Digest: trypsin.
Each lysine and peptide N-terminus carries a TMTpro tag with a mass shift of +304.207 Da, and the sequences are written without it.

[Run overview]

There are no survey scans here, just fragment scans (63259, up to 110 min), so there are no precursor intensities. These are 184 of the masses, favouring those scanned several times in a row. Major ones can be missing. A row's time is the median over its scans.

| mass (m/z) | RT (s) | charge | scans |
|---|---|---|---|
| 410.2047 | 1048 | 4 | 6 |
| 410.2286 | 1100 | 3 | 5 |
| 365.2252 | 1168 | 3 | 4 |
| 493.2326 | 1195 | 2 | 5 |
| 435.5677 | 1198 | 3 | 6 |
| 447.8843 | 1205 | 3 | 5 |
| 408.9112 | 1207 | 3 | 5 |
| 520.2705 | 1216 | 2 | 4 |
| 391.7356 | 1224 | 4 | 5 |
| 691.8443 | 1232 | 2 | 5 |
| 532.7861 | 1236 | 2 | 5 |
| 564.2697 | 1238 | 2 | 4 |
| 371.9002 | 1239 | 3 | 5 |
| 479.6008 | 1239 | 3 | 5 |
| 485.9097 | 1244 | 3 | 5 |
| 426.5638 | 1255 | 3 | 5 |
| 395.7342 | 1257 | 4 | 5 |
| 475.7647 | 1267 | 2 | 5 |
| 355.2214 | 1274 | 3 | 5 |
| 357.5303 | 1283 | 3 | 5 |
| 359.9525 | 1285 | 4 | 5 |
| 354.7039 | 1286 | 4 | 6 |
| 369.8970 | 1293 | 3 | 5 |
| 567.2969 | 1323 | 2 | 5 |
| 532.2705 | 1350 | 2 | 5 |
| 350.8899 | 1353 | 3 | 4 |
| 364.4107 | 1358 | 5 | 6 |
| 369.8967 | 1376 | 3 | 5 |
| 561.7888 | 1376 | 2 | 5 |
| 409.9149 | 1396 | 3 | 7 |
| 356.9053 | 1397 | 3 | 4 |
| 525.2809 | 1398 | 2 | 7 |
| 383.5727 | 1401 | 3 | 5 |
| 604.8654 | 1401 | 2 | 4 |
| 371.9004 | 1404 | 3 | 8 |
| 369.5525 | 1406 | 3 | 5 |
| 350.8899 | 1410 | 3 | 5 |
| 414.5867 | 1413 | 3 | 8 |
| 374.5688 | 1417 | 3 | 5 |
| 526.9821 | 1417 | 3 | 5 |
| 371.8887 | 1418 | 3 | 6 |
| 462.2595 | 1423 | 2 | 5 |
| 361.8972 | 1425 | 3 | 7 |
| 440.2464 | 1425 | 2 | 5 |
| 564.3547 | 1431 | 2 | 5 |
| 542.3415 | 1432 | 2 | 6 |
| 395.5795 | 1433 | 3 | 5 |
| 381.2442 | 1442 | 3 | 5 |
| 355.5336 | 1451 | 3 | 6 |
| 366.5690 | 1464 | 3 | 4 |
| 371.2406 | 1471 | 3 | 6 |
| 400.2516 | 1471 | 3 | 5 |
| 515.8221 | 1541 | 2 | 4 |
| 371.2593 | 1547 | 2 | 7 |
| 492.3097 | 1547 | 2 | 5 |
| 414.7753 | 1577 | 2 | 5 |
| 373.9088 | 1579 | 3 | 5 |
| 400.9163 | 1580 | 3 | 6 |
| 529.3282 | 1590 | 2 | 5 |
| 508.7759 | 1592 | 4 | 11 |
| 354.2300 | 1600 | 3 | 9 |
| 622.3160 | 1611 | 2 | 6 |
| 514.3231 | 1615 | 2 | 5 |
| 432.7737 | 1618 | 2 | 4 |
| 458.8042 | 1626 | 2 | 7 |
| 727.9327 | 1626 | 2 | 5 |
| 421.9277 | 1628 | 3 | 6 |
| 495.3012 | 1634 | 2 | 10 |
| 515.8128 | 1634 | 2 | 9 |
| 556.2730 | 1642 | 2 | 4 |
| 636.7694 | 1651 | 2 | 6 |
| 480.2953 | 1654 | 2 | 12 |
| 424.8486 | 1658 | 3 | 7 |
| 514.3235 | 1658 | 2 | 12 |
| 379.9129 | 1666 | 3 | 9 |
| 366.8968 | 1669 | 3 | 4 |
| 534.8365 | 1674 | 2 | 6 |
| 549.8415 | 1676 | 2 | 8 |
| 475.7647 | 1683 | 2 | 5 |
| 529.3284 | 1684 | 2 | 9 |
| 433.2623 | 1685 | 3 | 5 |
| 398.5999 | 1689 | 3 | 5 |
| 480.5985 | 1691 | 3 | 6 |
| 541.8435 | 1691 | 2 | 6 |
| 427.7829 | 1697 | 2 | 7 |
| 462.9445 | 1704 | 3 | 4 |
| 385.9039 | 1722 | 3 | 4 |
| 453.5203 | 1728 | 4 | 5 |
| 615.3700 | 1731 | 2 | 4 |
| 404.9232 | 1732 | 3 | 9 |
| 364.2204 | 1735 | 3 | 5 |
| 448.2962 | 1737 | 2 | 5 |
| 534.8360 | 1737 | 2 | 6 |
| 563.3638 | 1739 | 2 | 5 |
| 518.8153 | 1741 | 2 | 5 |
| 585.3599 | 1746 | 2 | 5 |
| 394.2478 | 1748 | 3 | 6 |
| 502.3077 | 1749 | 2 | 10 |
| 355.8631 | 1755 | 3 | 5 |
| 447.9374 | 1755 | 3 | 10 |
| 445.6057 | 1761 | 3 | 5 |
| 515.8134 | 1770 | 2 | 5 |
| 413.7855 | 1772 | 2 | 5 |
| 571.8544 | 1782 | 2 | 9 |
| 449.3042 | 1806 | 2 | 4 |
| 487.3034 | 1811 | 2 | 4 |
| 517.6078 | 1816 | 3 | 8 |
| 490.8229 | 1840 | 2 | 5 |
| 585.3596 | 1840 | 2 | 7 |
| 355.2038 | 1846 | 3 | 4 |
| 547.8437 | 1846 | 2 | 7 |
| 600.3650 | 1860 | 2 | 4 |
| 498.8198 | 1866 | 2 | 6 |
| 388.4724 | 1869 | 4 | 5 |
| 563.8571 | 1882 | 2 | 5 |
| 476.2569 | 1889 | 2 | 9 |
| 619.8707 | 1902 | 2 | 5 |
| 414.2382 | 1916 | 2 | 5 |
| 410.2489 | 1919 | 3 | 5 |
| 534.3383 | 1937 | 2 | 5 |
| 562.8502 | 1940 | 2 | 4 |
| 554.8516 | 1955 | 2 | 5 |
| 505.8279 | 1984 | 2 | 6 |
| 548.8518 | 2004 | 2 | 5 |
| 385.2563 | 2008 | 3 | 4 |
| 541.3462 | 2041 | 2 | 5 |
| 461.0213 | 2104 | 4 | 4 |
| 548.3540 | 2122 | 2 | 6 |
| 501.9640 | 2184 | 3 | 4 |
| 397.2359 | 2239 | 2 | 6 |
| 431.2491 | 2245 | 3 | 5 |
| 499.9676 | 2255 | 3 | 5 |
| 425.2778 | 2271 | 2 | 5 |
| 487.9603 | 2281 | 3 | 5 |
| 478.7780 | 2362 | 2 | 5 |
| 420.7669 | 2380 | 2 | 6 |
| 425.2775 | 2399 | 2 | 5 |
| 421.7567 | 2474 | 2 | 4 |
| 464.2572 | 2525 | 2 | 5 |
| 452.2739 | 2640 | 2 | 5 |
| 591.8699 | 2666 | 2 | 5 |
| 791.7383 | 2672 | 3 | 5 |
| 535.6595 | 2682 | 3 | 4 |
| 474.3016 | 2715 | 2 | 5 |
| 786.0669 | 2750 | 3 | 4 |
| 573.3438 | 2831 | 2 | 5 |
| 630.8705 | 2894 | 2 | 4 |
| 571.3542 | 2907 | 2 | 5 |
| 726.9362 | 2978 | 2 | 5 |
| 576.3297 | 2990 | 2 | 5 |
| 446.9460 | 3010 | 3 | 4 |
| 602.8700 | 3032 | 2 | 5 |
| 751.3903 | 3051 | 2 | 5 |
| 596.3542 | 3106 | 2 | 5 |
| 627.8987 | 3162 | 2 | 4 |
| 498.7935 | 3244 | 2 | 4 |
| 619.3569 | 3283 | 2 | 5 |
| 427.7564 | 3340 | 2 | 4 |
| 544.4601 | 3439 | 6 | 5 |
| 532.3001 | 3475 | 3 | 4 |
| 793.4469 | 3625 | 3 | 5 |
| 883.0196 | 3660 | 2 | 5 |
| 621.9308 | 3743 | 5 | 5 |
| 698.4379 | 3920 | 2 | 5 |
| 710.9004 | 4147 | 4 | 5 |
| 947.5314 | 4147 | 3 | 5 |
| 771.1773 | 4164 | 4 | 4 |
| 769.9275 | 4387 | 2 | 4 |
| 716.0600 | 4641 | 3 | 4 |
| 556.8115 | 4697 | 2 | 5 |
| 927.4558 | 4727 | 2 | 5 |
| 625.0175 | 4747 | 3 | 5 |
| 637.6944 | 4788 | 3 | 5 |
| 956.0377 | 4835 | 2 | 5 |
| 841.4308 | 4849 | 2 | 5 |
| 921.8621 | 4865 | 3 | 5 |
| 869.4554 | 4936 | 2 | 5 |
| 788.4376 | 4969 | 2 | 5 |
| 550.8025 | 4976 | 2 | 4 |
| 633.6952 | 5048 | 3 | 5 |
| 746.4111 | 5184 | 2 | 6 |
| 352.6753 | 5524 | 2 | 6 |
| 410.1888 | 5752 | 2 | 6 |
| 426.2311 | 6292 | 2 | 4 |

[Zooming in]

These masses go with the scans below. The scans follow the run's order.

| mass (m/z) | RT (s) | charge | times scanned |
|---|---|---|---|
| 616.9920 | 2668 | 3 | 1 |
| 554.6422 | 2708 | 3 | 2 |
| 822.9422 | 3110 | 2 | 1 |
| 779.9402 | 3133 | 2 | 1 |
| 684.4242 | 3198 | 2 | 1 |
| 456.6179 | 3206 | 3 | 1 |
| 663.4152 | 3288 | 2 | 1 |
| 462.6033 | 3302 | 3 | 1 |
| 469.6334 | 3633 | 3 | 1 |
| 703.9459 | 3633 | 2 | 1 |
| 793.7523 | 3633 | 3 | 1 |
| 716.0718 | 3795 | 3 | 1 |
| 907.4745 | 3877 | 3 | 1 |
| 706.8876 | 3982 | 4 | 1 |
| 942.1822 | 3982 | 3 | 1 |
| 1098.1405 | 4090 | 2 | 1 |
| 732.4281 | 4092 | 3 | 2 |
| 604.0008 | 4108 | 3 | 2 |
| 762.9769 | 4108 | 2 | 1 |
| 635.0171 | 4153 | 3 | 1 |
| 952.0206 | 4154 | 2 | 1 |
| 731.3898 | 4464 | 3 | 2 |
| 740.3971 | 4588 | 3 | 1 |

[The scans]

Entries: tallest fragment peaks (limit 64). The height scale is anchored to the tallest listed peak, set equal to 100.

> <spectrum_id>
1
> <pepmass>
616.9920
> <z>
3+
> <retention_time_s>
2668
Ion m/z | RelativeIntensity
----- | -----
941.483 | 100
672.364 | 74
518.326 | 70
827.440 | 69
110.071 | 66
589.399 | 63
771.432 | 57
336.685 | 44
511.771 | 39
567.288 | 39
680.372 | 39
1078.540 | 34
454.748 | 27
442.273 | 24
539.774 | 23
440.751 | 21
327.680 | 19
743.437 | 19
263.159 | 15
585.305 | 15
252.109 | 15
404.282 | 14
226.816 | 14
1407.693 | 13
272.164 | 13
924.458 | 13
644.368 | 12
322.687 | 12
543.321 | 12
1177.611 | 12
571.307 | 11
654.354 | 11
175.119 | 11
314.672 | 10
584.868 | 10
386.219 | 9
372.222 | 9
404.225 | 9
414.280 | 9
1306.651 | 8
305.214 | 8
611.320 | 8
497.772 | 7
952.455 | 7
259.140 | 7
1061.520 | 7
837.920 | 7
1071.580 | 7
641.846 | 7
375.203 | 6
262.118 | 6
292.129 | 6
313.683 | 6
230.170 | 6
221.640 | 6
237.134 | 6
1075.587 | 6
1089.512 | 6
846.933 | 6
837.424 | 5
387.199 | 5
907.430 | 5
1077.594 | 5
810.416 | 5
Assigned peaks: 110.071 = H immonium | 175.119 = y1 | 221.640 = b1 2+ | 237.134 = internal VH | 252.109 = internal HN | 259.140 = y2-NH3 | 262.118 = internal NF | 263.159 = b2-H2O 2+ | 272.164 = b2 2+ | 292.129 = internal YQ | 305.214 = intact tag | 327.680 = b3-H2O 2+ | 336.685 = b3 2+ | 375.203 = internal NFI | 386.219 = b4 2+ | 387.199 = y3-NH3 | 404.225 = y3 | 414.280 = a1 | 442.273 = b1 | 454.748 = b5 2+ | 511.771 = b6 2+ | 539.774 = y8 2+ | 543.321 = b2 | 567.288 = y4 | 585.305 = b7 2+ | 611.320 = precursor-NH3 3+ | 641.846 = b8 2+ | 644.368 = a3 | 654.354 = b3-H2O | 672.364 = b3 | 680.372 = y5 | 743.437 = a4 | 771.432 = b4 | 810.416 = y6-NH3 | 827.440 = y6 | 924.458 = y7-NH3 | 941.483 = y7 | 1061.520 = y8-NH3 | 1078.540 = y8 | 1177.611 = y9 | 1306.651 = y10 | 1407.693 = y11
Peptide: HTEVHNFIYQTR
Match probability: 0.99

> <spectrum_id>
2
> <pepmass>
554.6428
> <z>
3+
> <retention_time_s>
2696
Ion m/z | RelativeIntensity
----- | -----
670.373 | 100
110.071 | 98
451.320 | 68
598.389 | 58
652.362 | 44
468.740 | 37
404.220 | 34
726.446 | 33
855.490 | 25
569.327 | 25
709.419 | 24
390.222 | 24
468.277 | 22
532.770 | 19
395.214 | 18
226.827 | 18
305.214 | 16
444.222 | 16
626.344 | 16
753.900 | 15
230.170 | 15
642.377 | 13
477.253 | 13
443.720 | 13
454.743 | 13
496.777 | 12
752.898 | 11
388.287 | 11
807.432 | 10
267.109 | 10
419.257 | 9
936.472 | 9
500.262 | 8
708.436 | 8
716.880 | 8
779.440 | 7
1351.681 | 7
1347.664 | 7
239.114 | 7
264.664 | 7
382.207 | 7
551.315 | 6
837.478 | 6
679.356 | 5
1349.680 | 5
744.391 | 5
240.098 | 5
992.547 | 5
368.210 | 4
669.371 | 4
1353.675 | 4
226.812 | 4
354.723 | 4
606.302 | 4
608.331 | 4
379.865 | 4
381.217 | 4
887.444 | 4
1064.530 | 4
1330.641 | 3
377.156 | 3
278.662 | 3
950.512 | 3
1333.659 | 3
Assigned peaks: 110.071 = H immonium | 239.114 = internal TH | 267.109 = internal HE | 305.214 = intact tag | 395.214 = b4-H2O 2+ | 404.220 = b4 2+ | 451.320 = y1 | 468.277 = b1 | 468.740 = b5 2+ | 496.777 = y5 2+ | 532.770 = b6 2+ | 551.315 = b2-H2O | 569.327 = b2 | 598.389 = y2 | 606.302 = b7 2+ | 642.377 = a3 | 652.362 = b3-H2O | 670.373 = b3 | 708.436 = y3-H2O | 709.419 = y3-NH3 | 726.446 = y3 | 779.440 = a4 | 807.432 = b4 | 837.478 = y4-H2O | 855.490 = y4 | 936.472 = b5 | 992.547 = y5 | 1064.530 = b6
Peptide: YTTHEQFK
Match probability: 0.99

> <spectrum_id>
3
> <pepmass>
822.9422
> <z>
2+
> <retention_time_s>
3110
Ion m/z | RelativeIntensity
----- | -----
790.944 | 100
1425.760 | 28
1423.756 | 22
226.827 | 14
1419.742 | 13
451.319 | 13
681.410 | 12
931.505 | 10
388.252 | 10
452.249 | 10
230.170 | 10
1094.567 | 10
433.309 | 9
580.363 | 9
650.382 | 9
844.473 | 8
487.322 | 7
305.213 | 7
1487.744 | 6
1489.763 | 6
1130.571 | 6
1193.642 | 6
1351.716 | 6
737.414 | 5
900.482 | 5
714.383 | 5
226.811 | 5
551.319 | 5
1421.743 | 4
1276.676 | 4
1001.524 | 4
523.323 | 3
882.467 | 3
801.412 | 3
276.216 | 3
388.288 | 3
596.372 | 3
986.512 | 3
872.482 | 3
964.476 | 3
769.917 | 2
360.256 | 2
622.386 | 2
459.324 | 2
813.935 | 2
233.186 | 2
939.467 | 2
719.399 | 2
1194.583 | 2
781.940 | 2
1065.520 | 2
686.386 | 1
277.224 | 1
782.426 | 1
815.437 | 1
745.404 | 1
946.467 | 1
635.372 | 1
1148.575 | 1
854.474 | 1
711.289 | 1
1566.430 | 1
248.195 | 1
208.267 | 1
Assigned peaks: 305.213 = intact tag | 433.309 = y1-H2O | 451.319 = y1 | 452.249 = b1 | 487.322 = b2-CH4SO | 523.323 = a2 | 551.319 = b2 | 580.363 = y2 | 650.382 = b3-CH4SO | 681.410 = y3 | 686.386 = a3 | 714.383 = b3 | 737.414 = b4-CH4SO | 790.944 = precursor-CH4SO 2+ | 801.412 = b4 | 813.935 = precursor-H2O 2+ | 844.473 = y4 | 900.482 = b5-CH4SO | 931.505 = y5 | 946.467 = b5-H2O | 964.476 = b5 | 1001.524 = b6-CH4SO | 1065.520 = b6 | 1094.567 = y6 | 1130.571 = b7-CH4SO | 1193.642 = y7
Peptide: M(ox)VYSYTEK
Match probability: 0.99

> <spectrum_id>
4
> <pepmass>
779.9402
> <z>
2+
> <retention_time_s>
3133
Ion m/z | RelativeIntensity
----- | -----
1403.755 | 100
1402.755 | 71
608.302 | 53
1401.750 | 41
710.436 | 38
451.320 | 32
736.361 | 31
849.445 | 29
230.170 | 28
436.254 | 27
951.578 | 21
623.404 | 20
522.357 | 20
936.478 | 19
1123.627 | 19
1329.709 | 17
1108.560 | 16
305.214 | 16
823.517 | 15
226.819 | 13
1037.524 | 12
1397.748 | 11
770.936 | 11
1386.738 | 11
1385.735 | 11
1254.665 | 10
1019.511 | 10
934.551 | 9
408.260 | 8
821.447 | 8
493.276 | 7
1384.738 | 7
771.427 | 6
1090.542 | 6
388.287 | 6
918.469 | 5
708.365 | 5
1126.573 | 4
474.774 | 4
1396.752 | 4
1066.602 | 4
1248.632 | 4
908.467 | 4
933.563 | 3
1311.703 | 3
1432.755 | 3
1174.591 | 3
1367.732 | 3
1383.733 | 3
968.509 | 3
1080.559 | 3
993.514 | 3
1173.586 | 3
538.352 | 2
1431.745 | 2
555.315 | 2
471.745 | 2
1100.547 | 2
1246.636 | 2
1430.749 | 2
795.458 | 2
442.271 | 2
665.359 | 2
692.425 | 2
Assigned peaks: 305.214 = intact tag | 408.260 = a1 | 436.254 = b1 | 451.320 = y1 | 493.276 = b2 | 522.357 = y2 | 608.302 = b3 | 623.404 = y3 | 692.425 = y4-H2O | 708.365 = a4 | 710.436 = y4 | 736.361 = b4 | 770.936 = precursor-H2O 2+ | 771.427 = precursor-NH3 2+ | 821.447 = a5 | 823.517 = y5 | 849.445 = b5 | 918.469 = b6-H2O | 933.563 = y6-H2O | 934.551 = y6-NH3 | 936.478 = b6 | 951.578 = y6 | 1019.511 = b7-H2O | 1037.524 = b7 | 1066.602 = y7 | 1090.542 = b8-H2O | 1108.560 = b8 | 1123.627 = y8
Peptide: MGDQLSTAK
Match probability: 0.99

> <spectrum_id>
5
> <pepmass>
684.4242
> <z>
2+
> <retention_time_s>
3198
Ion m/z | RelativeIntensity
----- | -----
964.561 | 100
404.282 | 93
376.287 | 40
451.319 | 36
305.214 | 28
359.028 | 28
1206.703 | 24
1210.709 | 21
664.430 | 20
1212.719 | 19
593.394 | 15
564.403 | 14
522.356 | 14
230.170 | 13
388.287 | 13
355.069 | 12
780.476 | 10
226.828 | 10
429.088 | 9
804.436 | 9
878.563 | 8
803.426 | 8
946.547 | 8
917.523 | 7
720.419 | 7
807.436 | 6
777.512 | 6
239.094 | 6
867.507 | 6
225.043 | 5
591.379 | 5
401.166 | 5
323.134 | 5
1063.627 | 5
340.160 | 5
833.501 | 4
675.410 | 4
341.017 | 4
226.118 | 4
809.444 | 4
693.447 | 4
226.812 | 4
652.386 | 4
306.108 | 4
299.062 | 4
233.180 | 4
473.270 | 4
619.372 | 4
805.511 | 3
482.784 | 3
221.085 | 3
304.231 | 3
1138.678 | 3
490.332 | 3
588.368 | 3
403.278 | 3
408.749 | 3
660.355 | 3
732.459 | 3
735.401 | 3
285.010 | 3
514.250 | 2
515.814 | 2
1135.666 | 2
Assigned peaks: 305.214 = intact tag | 376.287 = a1 | 401.166 = internal PSSE | 404.282 = b1 | 451.319 = y1 | 482.784 = y6 2+ | 514.250 = internal PSSEL | 564.403 = y2 | 588.368 = b3 | 693.447 = y3 | 780.476 = y4 | 804.436 = b5 | 867.507 = y5 | 917.523 = b6 | 946.547 = y6-H2O | 964.561 = y6
Peptide: VPSSELK
Match probability: 0.99

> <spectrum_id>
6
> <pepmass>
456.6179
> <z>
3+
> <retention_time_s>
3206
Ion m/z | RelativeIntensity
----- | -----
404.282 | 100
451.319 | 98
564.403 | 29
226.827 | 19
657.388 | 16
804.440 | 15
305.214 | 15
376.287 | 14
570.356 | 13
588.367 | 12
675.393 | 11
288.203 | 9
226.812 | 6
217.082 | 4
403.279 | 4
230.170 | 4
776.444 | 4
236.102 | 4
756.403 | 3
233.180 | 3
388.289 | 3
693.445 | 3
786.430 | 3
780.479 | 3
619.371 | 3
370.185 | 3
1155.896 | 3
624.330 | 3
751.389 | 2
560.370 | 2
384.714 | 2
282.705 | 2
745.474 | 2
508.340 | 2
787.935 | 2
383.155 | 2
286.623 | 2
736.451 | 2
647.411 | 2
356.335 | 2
The same neutral mass as scan 5, at another charge and at about the same time. Recurring here: scan 5's b1, b3, b5, y1, y2, y3 and y4.
Assigned peaks: 217.082 = internal SE | 282.705 = y2 2+ | 305.214 = intact tag | 376.287 = a1 | 404.282 = b1 | 451.319 = y1 | 560.370 = a3 | 564.403 = y2 | 570.356 = b3-H2O | 588.367 = b3 | 657.388 = b4-H2O | 675.393 = b4 | 693.445 = y3 | 776.444 = a5 | 780.479 = y4 | 786.430 = b5-H2O | 804.440 = b5
Peptide: VPSSELK
Match probability: 0.95

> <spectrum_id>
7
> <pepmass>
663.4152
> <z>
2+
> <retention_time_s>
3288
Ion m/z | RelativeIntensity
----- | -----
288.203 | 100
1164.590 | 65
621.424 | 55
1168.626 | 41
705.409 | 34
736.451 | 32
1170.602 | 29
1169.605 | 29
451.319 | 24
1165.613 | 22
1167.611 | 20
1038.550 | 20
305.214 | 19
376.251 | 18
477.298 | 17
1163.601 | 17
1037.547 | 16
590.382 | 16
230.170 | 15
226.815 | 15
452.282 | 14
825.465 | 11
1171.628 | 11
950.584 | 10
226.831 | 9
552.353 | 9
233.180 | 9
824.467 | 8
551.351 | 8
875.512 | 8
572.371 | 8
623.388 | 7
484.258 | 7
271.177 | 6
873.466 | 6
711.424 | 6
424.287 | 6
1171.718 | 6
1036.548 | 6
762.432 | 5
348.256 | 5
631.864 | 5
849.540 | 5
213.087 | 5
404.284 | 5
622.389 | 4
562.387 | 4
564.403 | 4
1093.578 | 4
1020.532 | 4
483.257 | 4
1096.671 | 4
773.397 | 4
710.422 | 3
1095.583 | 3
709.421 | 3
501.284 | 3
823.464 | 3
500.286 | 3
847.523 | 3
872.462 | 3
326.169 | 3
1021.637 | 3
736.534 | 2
Assigned peaks: 305.214 = intact tag | 348.256 = a1 | 376.251 = b1 | 451.319 = y1 | 477.298 = b2 | 562.387 = a3 | 564.403 = y2 | 572.371 = b3-H2O | 590.382 = b3 | 621.424 = y3 | 705.409 = b4 | 736.451 = y4 | 762.432 = b5 | 847.523 = a6 | 849.540 = y5 | 875.512 = b6 | 950.584 = y6
Peptide: ATIDGLK
Match probability: 0.99

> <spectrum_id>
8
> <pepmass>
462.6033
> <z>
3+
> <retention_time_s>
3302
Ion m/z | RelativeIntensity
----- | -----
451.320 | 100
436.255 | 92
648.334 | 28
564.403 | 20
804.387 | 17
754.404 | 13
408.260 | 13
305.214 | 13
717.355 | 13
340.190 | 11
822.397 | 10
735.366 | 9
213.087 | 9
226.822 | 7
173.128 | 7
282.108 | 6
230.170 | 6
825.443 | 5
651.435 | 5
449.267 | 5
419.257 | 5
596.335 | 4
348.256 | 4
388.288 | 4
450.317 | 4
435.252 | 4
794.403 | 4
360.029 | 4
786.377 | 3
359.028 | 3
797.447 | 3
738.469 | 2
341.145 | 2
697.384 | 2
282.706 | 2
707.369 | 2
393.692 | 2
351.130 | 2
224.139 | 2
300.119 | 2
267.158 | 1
Assigned peaks: 213.087 = internal PD | 282.108 = internal PDS-H2O | 282.706 = y2 2+ | 300.119 = internal PDS | 305.214 = intact tag | 408.260 = a1 | 436.255 = b1 | 451.320 = y1 | 564.403 = y2 | 648.334 = b3 | 651.435 = y3 | 707.369 = a4 | 717.355 = b4-H2O | 735.366 = b4 | 738.469 = y4 | 794.403 = a5 | 804.387 = b5-H2O | 822.397 = b5
Peptide: MPDSSLK
Match probability: 0.99

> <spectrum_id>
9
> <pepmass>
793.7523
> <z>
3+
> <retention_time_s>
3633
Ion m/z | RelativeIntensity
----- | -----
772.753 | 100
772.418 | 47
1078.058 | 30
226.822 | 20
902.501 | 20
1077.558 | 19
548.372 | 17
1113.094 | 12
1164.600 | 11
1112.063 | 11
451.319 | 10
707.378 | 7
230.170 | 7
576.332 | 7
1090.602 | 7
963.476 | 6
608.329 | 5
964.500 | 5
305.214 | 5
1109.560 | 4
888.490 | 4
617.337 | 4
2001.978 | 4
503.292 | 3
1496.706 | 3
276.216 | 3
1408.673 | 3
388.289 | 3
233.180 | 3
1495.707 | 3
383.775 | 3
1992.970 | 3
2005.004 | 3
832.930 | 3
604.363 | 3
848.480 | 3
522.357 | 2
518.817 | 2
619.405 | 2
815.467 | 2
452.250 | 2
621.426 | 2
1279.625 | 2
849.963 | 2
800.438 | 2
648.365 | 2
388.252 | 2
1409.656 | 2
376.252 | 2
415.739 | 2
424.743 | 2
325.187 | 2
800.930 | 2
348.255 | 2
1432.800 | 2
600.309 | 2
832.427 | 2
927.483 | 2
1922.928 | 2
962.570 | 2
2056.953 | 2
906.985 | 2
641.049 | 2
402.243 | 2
Assigned peaks: 305.214 = intact tag | 402.243 = y3 | 452.250 = b1 | 503.292 = y4 | 600.309 = y5-NH3 | 608.329 = b5 2+ | 617.337 = y5 | 772.418 = precursor-CH4SO 3+ | 772.753 = precursor-CH4SO 3+ iso1 | 815.467 = y7 | 832.427 = b9 2+ | 832.930 = b9 2+ iso1 | 902.501 = y8 | 964.500 = y14 2+ | 1164.600 = y10 | 1279.625 = y11 | 1408.673 = y12 | 1495.707 = y13 | 1496.706 = y13 iso1
Peptide: M(ox)KSEDFDSVVNTNLR
Match probability: 0.90

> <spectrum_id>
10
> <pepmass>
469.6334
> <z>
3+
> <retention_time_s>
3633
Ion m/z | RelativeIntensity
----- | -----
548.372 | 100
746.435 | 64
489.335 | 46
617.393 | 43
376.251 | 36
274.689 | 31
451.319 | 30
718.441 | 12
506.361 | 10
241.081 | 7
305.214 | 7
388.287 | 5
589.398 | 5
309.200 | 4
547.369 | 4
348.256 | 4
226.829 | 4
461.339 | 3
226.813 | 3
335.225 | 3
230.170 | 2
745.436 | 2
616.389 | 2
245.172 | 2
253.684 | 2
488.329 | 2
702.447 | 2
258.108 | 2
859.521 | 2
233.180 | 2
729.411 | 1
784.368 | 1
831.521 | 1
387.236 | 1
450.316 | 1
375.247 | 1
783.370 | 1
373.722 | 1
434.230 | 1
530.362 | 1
Assigned peaks: 258.108 = internal QE | 274.689 = y2 2+ | 305.214 = intact tag | 348.256 = a1 | 376.251 = b1 | 387.236 = y4-NH3 2+ | 451.319 = y1 | 461.339 = a2 | 489.335 = b2 | 530.362 = y2-H2O | 548.372 = y2 | 589.398 = a3 | 617.393 = b3 | 718.441 = a4 | 729.411 = b4-NH3 | 746.435 = b4 | 831.521 = a5 | 859.521 = b5
Peptide: ALQEIPK
Match probability: 0.99

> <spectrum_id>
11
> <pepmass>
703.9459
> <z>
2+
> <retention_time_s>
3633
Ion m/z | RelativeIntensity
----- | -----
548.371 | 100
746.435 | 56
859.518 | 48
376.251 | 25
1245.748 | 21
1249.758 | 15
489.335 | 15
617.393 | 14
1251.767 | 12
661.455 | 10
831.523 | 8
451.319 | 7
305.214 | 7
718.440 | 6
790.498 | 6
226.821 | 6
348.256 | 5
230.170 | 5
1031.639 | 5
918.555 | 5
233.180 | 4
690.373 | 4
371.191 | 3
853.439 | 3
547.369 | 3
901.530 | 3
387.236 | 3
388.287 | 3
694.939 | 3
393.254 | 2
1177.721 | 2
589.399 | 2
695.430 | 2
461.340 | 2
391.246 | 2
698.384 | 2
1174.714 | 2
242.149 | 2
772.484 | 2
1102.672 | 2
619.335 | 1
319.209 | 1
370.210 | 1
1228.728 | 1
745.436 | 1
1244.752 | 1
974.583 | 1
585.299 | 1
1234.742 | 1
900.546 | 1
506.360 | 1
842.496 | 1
The same neutral mass as scan 10, at another charge and at about the same time. Shared peaks include scan 10's b1, b2, b3, b4, b5, y1 and y2.
Assigned peaks: 242.149 = internal LQ | 305.214 = intact tag | 348.256 = a1 | 371.191 = internal LQE | 376.251 = b1 | 387.236 = y4-NH3 2+ | 451.319 = y1 | 461.340 = a2 | 489.335 = b2 | 548.371 = y2 | 589.399 = a3 | 617.393 = b3 | 661.455 = y3 | 694.939 = precursor-H2O 2+ | 695.430 = precursor-NH3 2+ | 718.440 = a4 | 746.435 = b4 | 772.484 = y4-H2O | 790.498 = y4 | 831.523 = a5 | 842.496 = b5-NH3 | 859.518 = b5 | 900.546 = y5-H2O | 901.530 = y5-NH3 | 918.555 = y5 | 1031.639 = y6
Peptide: ALQEIPK
Match probability: 0.99

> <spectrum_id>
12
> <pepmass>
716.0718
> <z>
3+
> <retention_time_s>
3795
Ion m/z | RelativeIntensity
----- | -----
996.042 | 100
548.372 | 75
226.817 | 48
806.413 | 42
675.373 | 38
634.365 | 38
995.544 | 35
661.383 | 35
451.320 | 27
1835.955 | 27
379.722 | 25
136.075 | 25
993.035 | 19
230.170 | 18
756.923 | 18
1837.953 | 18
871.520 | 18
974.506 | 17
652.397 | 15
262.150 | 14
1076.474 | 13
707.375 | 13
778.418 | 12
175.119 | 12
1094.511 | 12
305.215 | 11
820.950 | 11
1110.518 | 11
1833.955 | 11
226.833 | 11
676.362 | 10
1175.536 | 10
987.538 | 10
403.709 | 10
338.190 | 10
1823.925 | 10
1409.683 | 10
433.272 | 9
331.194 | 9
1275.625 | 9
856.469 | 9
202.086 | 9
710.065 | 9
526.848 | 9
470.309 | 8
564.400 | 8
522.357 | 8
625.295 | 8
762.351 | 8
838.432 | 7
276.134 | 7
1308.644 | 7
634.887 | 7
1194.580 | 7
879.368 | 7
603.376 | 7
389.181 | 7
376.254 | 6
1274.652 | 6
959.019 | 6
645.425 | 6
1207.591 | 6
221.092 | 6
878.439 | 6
Assigned peaks: 175.119 = y1 | 305.215 = intact tag | 470.309 = b3 2+ | 526.848 = b4 2+ | 634.365 = y5 | 634.887 = b6 2+ | 710.065 = precursor-H2O 3+ | 756.923 = b8 2+ | 820.950 = b9 2+ | 856.469 = b10 2+ | 878.439 = y7 | 1094.511 = y9 | 1207.591 = y10 | 1308.644 = y11 | 1409.683 = y12
Peptide: KTTLSEEDQALFR
Match probability: 0.99

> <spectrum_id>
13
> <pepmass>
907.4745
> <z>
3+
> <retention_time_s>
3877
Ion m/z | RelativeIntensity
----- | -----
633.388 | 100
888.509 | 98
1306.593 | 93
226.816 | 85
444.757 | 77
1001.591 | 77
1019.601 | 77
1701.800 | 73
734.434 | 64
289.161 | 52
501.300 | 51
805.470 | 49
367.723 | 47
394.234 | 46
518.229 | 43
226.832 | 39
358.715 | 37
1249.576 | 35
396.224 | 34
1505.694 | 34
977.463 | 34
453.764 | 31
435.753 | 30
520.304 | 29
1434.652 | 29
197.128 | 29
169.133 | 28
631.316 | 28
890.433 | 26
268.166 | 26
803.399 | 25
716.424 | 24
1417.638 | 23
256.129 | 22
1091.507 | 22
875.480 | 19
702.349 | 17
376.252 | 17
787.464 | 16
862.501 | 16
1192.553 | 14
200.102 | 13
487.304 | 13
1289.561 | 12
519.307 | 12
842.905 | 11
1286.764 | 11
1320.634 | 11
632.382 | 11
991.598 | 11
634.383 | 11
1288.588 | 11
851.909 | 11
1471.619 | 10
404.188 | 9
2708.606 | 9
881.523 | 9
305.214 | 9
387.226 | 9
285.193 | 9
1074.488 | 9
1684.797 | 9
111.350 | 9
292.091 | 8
Assigned peaks: 169.133 = internal PV-CO | 197.128 = internal PV | 200.102 = internal AQ | 268.166 = internal PVA | 289.161 = y2 | 305.214 = intact tag | 376.252 = b1 | 387.226 = internal LTAT | 396.224 = internal PVAQ | 404.188 = y3 | 518.229 = y4 | 520.304 = b3 | 631.316 = y5 | 633.388 = b4 | 702.349 = y6 | 716.424 = b5-H2O | 734.434 = b5 | 787.464 = b6-H2O | 803.399 = y7 | 805.470 = b6 | 842.905 = y17-NH3 2+ | 888.509 = b7-H2O | 890.433 = y8 | 977.463 = y9 | 1001.591 = b8-H2O | 1019.601 = b8 | 1074.488 = y10-NH3 | 1091.507 = y10 | 1192.553 = y11 | 1249.576 = y12 | 1286.764 = b11 | 1288.588 = y13-H2O | 1289.561 = y13-NH3 | 1306.593 = y13 | 1417.638 = y14-NH3 | 1434.652 = y14 | 1505.694 = y15 | 1684.797 = y17-NH3 | 1701.800 = y17
Peptide: ASGLTATLPVAQGGTNSSTALNDNR
Match probability: 0.99

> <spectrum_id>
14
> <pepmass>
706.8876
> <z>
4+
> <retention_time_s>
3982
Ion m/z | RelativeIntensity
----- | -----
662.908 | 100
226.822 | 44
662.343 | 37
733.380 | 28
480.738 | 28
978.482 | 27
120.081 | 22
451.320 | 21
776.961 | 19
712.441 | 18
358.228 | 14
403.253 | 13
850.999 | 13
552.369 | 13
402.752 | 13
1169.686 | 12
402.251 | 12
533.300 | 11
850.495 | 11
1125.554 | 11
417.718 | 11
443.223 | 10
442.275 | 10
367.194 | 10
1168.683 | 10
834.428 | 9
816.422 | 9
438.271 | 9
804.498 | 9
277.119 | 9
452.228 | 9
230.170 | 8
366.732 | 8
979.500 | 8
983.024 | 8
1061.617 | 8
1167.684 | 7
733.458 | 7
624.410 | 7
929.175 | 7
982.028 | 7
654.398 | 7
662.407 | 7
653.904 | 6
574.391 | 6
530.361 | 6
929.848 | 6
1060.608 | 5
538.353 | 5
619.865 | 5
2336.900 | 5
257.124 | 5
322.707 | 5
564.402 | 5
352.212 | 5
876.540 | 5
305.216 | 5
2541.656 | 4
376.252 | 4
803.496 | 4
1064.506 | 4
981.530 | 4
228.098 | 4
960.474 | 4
Assigned peaks: 120.081 = F immonium | 277.119 = internal FE | 305.216 = intact tag | 442.275 = y6 3+ | 451.320 = y1 | 530.361 = internal PK | 533.300 = b3 | 552.369 = y2 | 653.904 = y6-H2O 2+ | 654.398 = y6-NH3 2+ | 662.343 = b4 | 662.908 = y6 2+ | 712.441 = y7 2+ | 733.380 = b5 | 776.961 = y8 2+ | 816.422 = b6-H2O | 834.428 = b6 | 850.495 = y9 2+ | 850.999 = y9 2+ iso1 | 960.474 = b8-H2O | 978.482 = b8 | 1125.554 = b9
Peptide: NGGEATSGFFEVPKNETK
Match probability: 0.99

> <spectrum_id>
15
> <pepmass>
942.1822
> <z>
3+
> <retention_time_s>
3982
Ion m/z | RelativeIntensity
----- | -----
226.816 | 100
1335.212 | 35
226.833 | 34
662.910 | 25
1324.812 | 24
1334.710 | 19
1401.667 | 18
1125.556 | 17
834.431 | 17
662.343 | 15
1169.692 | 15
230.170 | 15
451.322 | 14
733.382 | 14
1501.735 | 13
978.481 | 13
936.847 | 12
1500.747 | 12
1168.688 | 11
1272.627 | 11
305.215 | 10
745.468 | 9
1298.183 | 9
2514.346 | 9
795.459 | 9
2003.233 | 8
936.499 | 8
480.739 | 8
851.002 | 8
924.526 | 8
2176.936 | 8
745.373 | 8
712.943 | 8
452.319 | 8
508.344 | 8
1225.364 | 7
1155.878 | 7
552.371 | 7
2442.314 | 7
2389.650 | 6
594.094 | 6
Same neutral mass as scan 14, in a different charge state and at about the same time. The peaks in common include scan 14's b4, b5, b6, b8, b9, y1, y2 and y6 2+.
Assigned peaks: 305.215 = intact tag | 451.322 = y1 | 552.371 = y2 | 662.343 = b4 | 662.910 = y6 2+ | 733.382 = b5 | 795.459 = y4 | 834.431 = b6 | 978.481 = b8 | 1125.556 = b9 | 1272.627 = b10 | 1324.812 = y6 | 1401.667 = b11 | 1500.747 = b12
Peptide: NGGEATSGFFEVPKNETK
Match probability: 0.99

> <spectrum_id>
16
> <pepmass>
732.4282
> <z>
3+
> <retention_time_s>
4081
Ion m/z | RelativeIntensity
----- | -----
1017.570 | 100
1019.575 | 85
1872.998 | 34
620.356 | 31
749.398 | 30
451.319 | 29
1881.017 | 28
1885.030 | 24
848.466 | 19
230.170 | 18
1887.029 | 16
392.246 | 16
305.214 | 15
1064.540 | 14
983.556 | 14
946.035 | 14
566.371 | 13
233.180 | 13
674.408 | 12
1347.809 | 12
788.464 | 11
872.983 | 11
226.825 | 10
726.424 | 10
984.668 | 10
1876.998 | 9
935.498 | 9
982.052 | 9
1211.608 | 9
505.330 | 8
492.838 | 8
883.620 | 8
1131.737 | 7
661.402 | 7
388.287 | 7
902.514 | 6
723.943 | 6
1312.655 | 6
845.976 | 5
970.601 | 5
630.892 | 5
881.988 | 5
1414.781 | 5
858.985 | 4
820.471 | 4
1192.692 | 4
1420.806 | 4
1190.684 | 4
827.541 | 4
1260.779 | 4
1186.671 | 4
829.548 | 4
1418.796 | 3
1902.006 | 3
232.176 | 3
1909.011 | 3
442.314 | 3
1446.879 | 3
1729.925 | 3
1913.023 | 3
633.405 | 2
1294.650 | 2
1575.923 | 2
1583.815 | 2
Assigned peaks: 305.214 = intact tag | 392.246 = b1 | 442.314 = y2 2+ | 451.319 = y1 | 492.838 = y3 2+ | 505.330 = b2 | 566.371 = y4 2+ | 620.356 = b3 | 630.892 = y5 2+ | 674.408 = y6 2+ | 723.943 = y7 2+ | 726.424 = precursor-H2O 3+ | 749.398 = b4 | 788.464 = y8 2+ | 820.471 = a5 | 845.976 = y9 2+ | 848.466 = b5 | 872.983 = b10 2+ | 883.620 = y2 | 902.514 = y10 2+ | 935.498 = b6 | 984.668 = y3 | 1064.540 = b7 | 1131.737 = y4 | 1211.608 = b8 | 1260.779 = y5 | 1294.650 = b9-H2O | 1312.655 = b9 | 1347.809 = y6 | 1446.879 = y7 | 1575.923 = y8
Peptide: SLDEVSEFTKK
Match probability: 0.99

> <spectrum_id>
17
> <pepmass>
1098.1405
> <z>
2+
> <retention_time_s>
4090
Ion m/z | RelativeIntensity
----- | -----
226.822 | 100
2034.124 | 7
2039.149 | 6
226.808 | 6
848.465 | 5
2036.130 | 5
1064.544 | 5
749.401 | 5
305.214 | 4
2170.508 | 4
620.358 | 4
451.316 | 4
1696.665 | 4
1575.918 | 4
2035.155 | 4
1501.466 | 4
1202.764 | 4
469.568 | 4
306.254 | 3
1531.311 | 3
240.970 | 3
The same neutral mass as scan 16, at another charge and at about the same time. The peaks in common include scan 16's b3, b4, b5, b7, y1 and y8.
Assigned peaks: 305.214 = intact tag | 451.316 = y1 | 620.358 = b3 | 749.401 = b4 | 848.465 = b5 | 1064.544 = b7 | 1575.918 = y8
Peptide: SLDEVSEFTKK
Match probability: 0.90

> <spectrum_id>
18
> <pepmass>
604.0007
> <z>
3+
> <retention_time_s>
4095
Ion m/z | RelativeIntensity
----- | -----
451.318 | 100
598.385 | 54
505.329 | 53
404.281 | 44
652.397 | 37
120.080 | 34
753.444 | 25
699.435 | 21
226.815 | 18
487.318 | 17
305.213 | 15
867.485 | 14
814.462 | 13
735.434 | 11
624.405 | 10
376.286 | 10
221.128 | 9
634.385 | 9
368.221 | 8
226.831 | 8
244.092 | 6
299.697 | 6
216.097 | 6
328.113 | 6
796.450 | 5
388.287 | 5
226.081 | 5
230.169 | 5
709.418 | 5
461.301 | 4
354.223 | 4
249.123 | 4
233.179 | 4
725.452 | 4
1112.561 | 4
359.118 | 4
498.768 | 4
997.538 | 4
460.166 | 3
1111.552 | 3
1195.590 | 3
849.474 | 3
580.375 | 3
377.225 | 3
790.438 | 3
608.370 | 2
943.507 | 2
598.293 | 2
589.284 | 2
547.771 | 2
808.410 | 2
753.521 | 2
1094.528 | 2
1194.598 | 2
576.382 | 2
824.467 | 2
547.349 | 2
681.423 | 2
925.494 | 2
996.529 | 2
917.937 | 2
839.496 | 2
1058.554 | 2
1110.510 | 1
Assigned peaks: 120.080 = F immonium | 216.097 = internal TN | 221.128 = internal TF-CO | 226.081 = internal NE-H2O | 244.092 = internal NE | 249.123 = internal TF | 299.697 = y2 2+ | 305.213 = intact tag | 359.118 = internal NED | 376.286 = a1 | 404.281 = b1 | 451.318 = y1 | 460.166 = internal TNED | 487.318 = b2-H2O | 505.329 = b2 | 580.375 = y2-H2O | 598.385 = y2 | 624.405 = a3 | 634.385 = b3-H2O | 652.397 = b3 | 681.423 = y3-H2O | 699.435 = y3 | 725.452 = a4 | 735.434 = b4-H2O | 753.444 = b4 | 796.450 = y4-H2O | 814.462 = y4 | 839.496 = a5 | 849.474 = b5-H2O | 867.485 = b5 | 925.494 = y5-H2O | 943.507 = y5 | 996.529 = b6 | 1094.528 = b7-NH3 | 1111.552 = b7 | 1112.561 = b7 iso1 | 1194.598 = b8-H2O
Peptide: VTFTNEDTFK
Match probability: 0.99

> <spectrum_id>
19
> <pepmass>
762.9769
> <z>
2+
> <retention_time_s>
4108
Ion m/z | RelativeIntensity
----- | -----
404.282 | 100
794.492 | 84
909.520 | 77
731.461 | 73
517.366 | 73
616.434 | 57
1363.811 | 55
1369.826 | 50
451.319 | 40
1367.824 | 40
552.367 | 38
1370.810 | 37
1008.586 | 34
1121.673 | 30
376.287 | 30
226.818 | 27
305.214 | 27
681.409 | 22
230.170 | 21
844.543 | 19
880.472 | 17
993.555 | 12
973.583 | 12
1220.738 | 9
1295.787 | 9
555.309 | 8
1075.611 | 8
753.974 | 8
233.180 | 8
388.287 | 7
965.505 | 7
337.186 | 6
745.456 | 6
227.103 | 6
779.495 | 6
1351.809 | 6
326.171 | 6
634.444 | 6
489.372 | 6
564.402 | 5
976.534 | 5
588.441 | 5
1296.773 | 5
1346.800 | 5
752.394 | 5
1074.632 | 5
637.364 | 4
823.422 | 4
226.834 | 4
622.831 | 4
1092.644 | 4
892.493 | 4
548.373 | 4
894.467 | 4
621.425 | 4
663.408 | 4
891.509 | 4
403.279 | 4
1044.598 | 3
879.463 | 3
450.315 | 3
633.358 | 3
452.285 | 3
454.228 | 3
Assigned peaks: 305.214 = intact tag | 376.287 = a1 | 404.282 = b1 | 451.319 = y1 | 489.372 = a2 | 517.366 = b2 | 552.367 = y2 | 588.441 = a3 | 616.434 = b3 | 681.409 = y3 | 731.461 = b4 | 753.974 = precursor-H2O 2+ | 794.492 = y4 | 844.543 = b5 | 891.509 = y5-H2O | 892.493 = y5-NH3 | 909.520 = y5 | 973.583 = b6 | 1008.586 = y6 | 1074.632 = b7 | 1121.673 = y7
Peptide: VIVN(deam)LETK
Match probability: 0.99

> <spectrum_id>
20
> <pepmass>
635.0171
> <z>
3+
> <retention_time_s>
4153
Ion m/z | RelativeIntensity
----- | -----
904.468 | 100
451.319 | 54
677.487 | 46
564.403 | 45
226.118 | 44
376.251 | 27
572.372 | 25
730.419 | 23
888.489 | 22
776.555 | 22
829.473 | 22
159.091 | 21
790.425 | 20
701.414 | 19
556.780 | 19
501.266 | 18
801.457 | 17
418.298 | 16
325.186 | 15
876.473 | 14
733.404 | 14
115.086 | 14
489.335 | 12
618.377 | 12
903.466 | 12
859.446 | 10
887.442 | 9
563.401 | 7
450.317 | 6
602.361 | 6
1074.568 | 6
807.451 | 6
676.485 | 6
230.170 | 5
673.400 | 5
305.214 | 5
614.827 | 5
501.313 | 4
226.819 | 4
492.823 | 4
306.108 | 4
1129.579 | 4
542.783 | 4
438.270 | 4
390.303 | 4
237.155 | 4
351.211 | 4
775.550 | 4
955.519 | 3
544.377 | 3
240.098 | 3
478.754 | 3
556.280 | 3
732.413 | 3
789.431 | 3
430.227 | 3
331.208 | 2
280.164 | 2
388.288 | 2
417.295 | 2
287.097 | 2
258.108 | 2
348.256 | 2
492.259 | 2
Assigned peaks: 159.091 = W immonium | 305.214 = intact tag | 331.208 = y3 | 348.256 = a1 | 376.251 = b1 | 501.313 = y5 | 544.377 = a3 | 572.372 = b3 | 602.361 = y6 | 673.400 = y7 | 701.414 = b4 | 730.419 = y8 | 801.457 = y9 | 829.473 = b5 | 888.489 = y10 | 1074.568 = y11
Peptide: APVEQWSAGATGLGVR
Match probability: 0.99
Looks chimeric with: IAEDGNPQVLIK/3 at m/z 635.71, with 451.319 = y1 | 489.335 = b2 | 564.403 = y2 | 618.377 = b3 | 677.487 = y3 | 733.404 = b4 | 776.555 = y4 | 790.425 = b5 | 904.468 = b6 | 1129.579 = b8

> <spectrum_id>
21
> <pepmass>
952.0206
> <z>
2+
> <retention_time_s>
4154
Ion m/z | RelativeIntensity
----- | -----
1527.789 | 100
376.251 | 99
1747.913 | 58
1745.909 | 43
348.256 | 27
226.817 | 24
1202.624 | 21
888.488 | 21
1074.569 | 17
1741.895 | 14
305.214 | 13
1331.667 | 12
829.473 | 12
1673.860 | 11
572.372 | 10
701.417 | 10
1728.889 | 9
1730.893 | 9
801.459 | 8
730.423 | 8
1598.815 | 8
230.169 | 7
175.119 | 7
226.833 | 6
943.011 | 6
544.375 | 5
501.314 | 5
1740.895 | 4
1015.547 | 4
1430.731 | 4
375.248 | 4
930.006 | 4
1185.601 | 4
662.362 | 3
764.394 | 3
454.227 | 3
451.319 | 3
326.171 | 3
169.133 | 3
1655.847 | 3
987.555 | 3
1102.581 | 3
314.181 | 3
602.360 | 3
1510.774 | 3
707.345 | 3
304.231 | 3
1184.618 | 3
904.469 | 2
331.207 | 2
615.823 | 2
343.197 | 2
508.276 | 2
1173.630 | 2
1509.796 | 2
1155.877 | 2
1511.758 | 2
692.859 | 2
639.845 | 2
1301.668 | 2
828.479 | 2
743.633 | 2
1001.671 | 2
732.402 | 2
Same neutral mass as scan 20, in a different charge state and at about the same time. Recurring here: scan 20's b5, y3, y5, y6, y8, y9, y10 and y11.
Assigned peaks: 175.119 = y1 | 305.214 = intact tag | 314.181 = y3-NH3 | 326.171 = internal PVE | 331.207 = y3 | 343.197 = internal ATGL | 348.256 = a1 | 376.251 = b1 | 454.227 = internal PVEQ | 501.314 = y5 | 544.375 = a3 | 572.372 = b3 | 602.360 = y6 | 701.417 = b4 | 730.423 = y8 | 764.394 = y15 2+ | 801.459 = y9 | 829.473 = b5 | 888.488 = y10 | 943.011 = precursor-H2O 2+ | 987.555 = a6 | 1015.547 = b6 | 1074.569 = y11 | 1102.581 = b7 | 1173.630 = b8 | 1184.618 = y12-H2O | 1185.601 = y12-NH3 | 1202.624 = y12 | 1301.668 = b10 | 1331.667 = y13 | 1430.731 = y14 | 1509.796 = y15-H2O | 1510.774 = y15-NH3 | 1527.789 = y15
Peptide: APVEQWSAGATGLGVR
Match probability: 0.99

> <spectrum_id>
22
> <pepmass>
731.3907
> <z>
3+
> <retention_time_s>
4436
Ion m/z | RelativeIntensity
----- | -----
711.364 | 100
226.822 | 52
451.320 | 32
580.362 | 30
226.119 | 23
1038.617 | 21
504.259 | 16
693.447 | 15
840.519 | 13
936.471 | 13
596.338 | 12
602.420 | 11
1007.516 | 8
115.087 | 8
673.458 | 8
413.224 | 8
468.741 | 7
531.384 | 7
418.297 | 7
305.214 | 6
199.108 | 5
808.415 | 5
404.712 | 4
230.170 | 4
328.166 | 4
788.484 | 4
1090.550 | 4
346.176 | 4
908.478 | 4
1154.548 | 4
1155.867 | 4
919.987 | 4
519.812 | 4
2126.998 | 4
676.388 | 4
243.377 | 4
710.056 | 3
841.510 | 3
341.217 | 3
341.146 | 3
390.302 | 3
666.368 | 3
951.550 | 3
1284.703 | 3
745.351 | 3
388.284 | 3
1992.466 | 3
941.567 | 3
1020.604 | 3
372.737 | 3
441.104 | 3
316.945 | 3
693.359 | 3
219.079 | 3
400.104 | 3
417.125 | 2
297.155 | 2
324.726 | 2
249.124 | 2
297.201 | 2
Assigned peaks: 199.108 = internal PT | 219.079 = internal AM(ox) | 226.119 = internal PQ | 249.124 = internal TF | 297.155 = internal PQA | 305.214 = intact tag | 328.166 = internal PTF-H2O | 341.146 = internal DPQ | 346.176 = internal PTF | 451.320 = y1 | 519.812 = y6 2+ | 580.362 = y2 | 596.338 = b3 | 693.359 = b4-H2O | 693.447 = y3 | 710.056 = precursor-CH4SO 3+ | 711.364 = b4 | 808.415 = b5 | 840.519 = y4 | 908.478 = a6 | 936.471 = b6 | 941.567 = y5 | 1007.516 = b7 | 1020.604 = y6-H2O | 1038.617 = y6 | 1090.550 = b8-CH4SO | 1154.548 = b8
Peptide: SGFDPQAM(ox)PTFLEK
Match probability: 0.99

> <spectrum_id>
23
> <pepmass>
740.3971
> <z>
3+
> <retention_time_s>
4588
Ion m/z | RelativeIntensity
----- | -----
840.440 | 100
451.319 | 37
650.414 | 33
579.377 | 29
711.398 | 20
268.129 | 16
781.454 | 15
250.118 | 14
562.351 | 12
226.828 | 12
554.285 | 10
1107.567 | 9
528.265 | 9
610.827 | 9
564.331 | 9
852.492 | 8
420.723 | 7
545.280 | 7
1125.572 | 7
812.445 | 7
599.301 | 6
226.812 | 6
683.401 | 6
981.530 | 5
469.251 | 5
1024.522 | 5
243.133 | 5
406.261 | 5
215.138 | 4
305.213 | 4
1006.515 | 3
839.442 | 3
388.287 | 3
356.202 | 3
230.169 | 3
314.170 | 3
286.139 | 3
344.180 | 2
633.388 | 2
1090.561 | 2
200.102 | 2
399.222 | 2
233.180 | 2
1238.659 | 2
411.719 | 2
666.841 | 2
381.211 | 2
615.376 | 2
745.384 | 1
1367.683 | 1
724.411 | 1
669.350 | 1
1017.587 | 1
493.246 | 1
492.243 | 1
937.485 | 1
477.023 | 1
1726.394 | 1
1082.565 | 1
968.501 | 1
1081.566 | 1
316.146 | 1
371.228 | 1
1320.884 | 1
Assigned peaks: 200.102 = internal AQ | 215.138 = internal TL | 243.133 = internal LE | 268.129 = internal PST-H2O | 286.139 = internal PST | 305.213 = intact tag | 314.170 = internal LEA | 344.180 = internal TLE | 399.222 = internal PSTL | 406.261 = b1 | 451.319 = y1 | 528.265 = internal PSTLE | 562.351 = y2-NH3 | 564.331 = b3 | 579.377 = y2 | 599.301 = internal PSTLEA | 633.388 = y3-NH3 | 650.414 = y3 | 683.401 = a4 | 711.398 = b4 | 781.454 = y4 | 812.445 = a5 | 840.440 = b5 | 852.492 = y5 | 937.485 = b6 | 981.530 = y6 | 1006.515 = b7-H2O | 1024.522 = b7 | 1107.567 = b8-H2O | 1125.572 = b8 | 1238.659 = b9
Peptide: TTGFEPSTLEAMAQK
Match probability: 0.99

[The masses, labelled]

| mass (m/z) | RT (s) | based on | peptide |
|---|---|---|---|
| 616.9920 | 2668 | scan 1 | HTEVHNFIYQTR |
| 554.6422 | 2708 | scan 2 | YTTHEQFK |
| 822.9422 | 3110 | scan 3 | M(ox)VYSYTEK |
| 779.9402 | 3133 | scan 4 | MGDQLSTAK |
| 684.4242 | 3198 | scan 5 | VPSSELK |
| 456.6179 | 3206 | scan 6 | VPSSELK |
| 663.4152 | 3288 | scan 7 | ATIDGLK |
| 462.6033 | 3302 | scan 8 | MPDSSLK |
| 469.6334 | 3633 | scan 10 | ALQEIPK |
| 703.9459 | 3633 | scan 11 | ALQEIPK |
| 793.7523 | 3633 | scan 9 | M(ox)KSEDFDSVVNTNLR |
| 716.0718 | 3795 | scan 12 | KTTLSEEDQALFR |
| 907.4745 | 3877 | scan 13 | ASGLTATLPVAQGGTNSSTALNDNR |
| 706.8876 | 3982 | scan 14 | NGGEATSGFFEVPKNETK |
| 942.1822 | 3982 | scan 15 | NGGEATSGFFEVPKNETK |
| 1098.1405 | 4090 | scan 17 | SLDEVSEFTKK |
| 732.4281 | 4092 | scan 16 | SLDEVSEFTKK |
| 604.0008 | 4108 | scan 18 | VTFTNEDTFK |
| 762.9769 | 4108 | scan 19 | VIVN(deam)LETK |
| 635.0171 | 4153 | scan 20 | APVEQWSAGATGLGVR |
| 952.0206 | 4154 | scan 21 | APVEQWSAGATGLGVR |
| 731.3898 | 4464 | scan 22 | SGFDPQAM(ox)PTFLEK |
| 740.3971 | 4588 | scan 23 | TTGFEPSTLEAMAQK |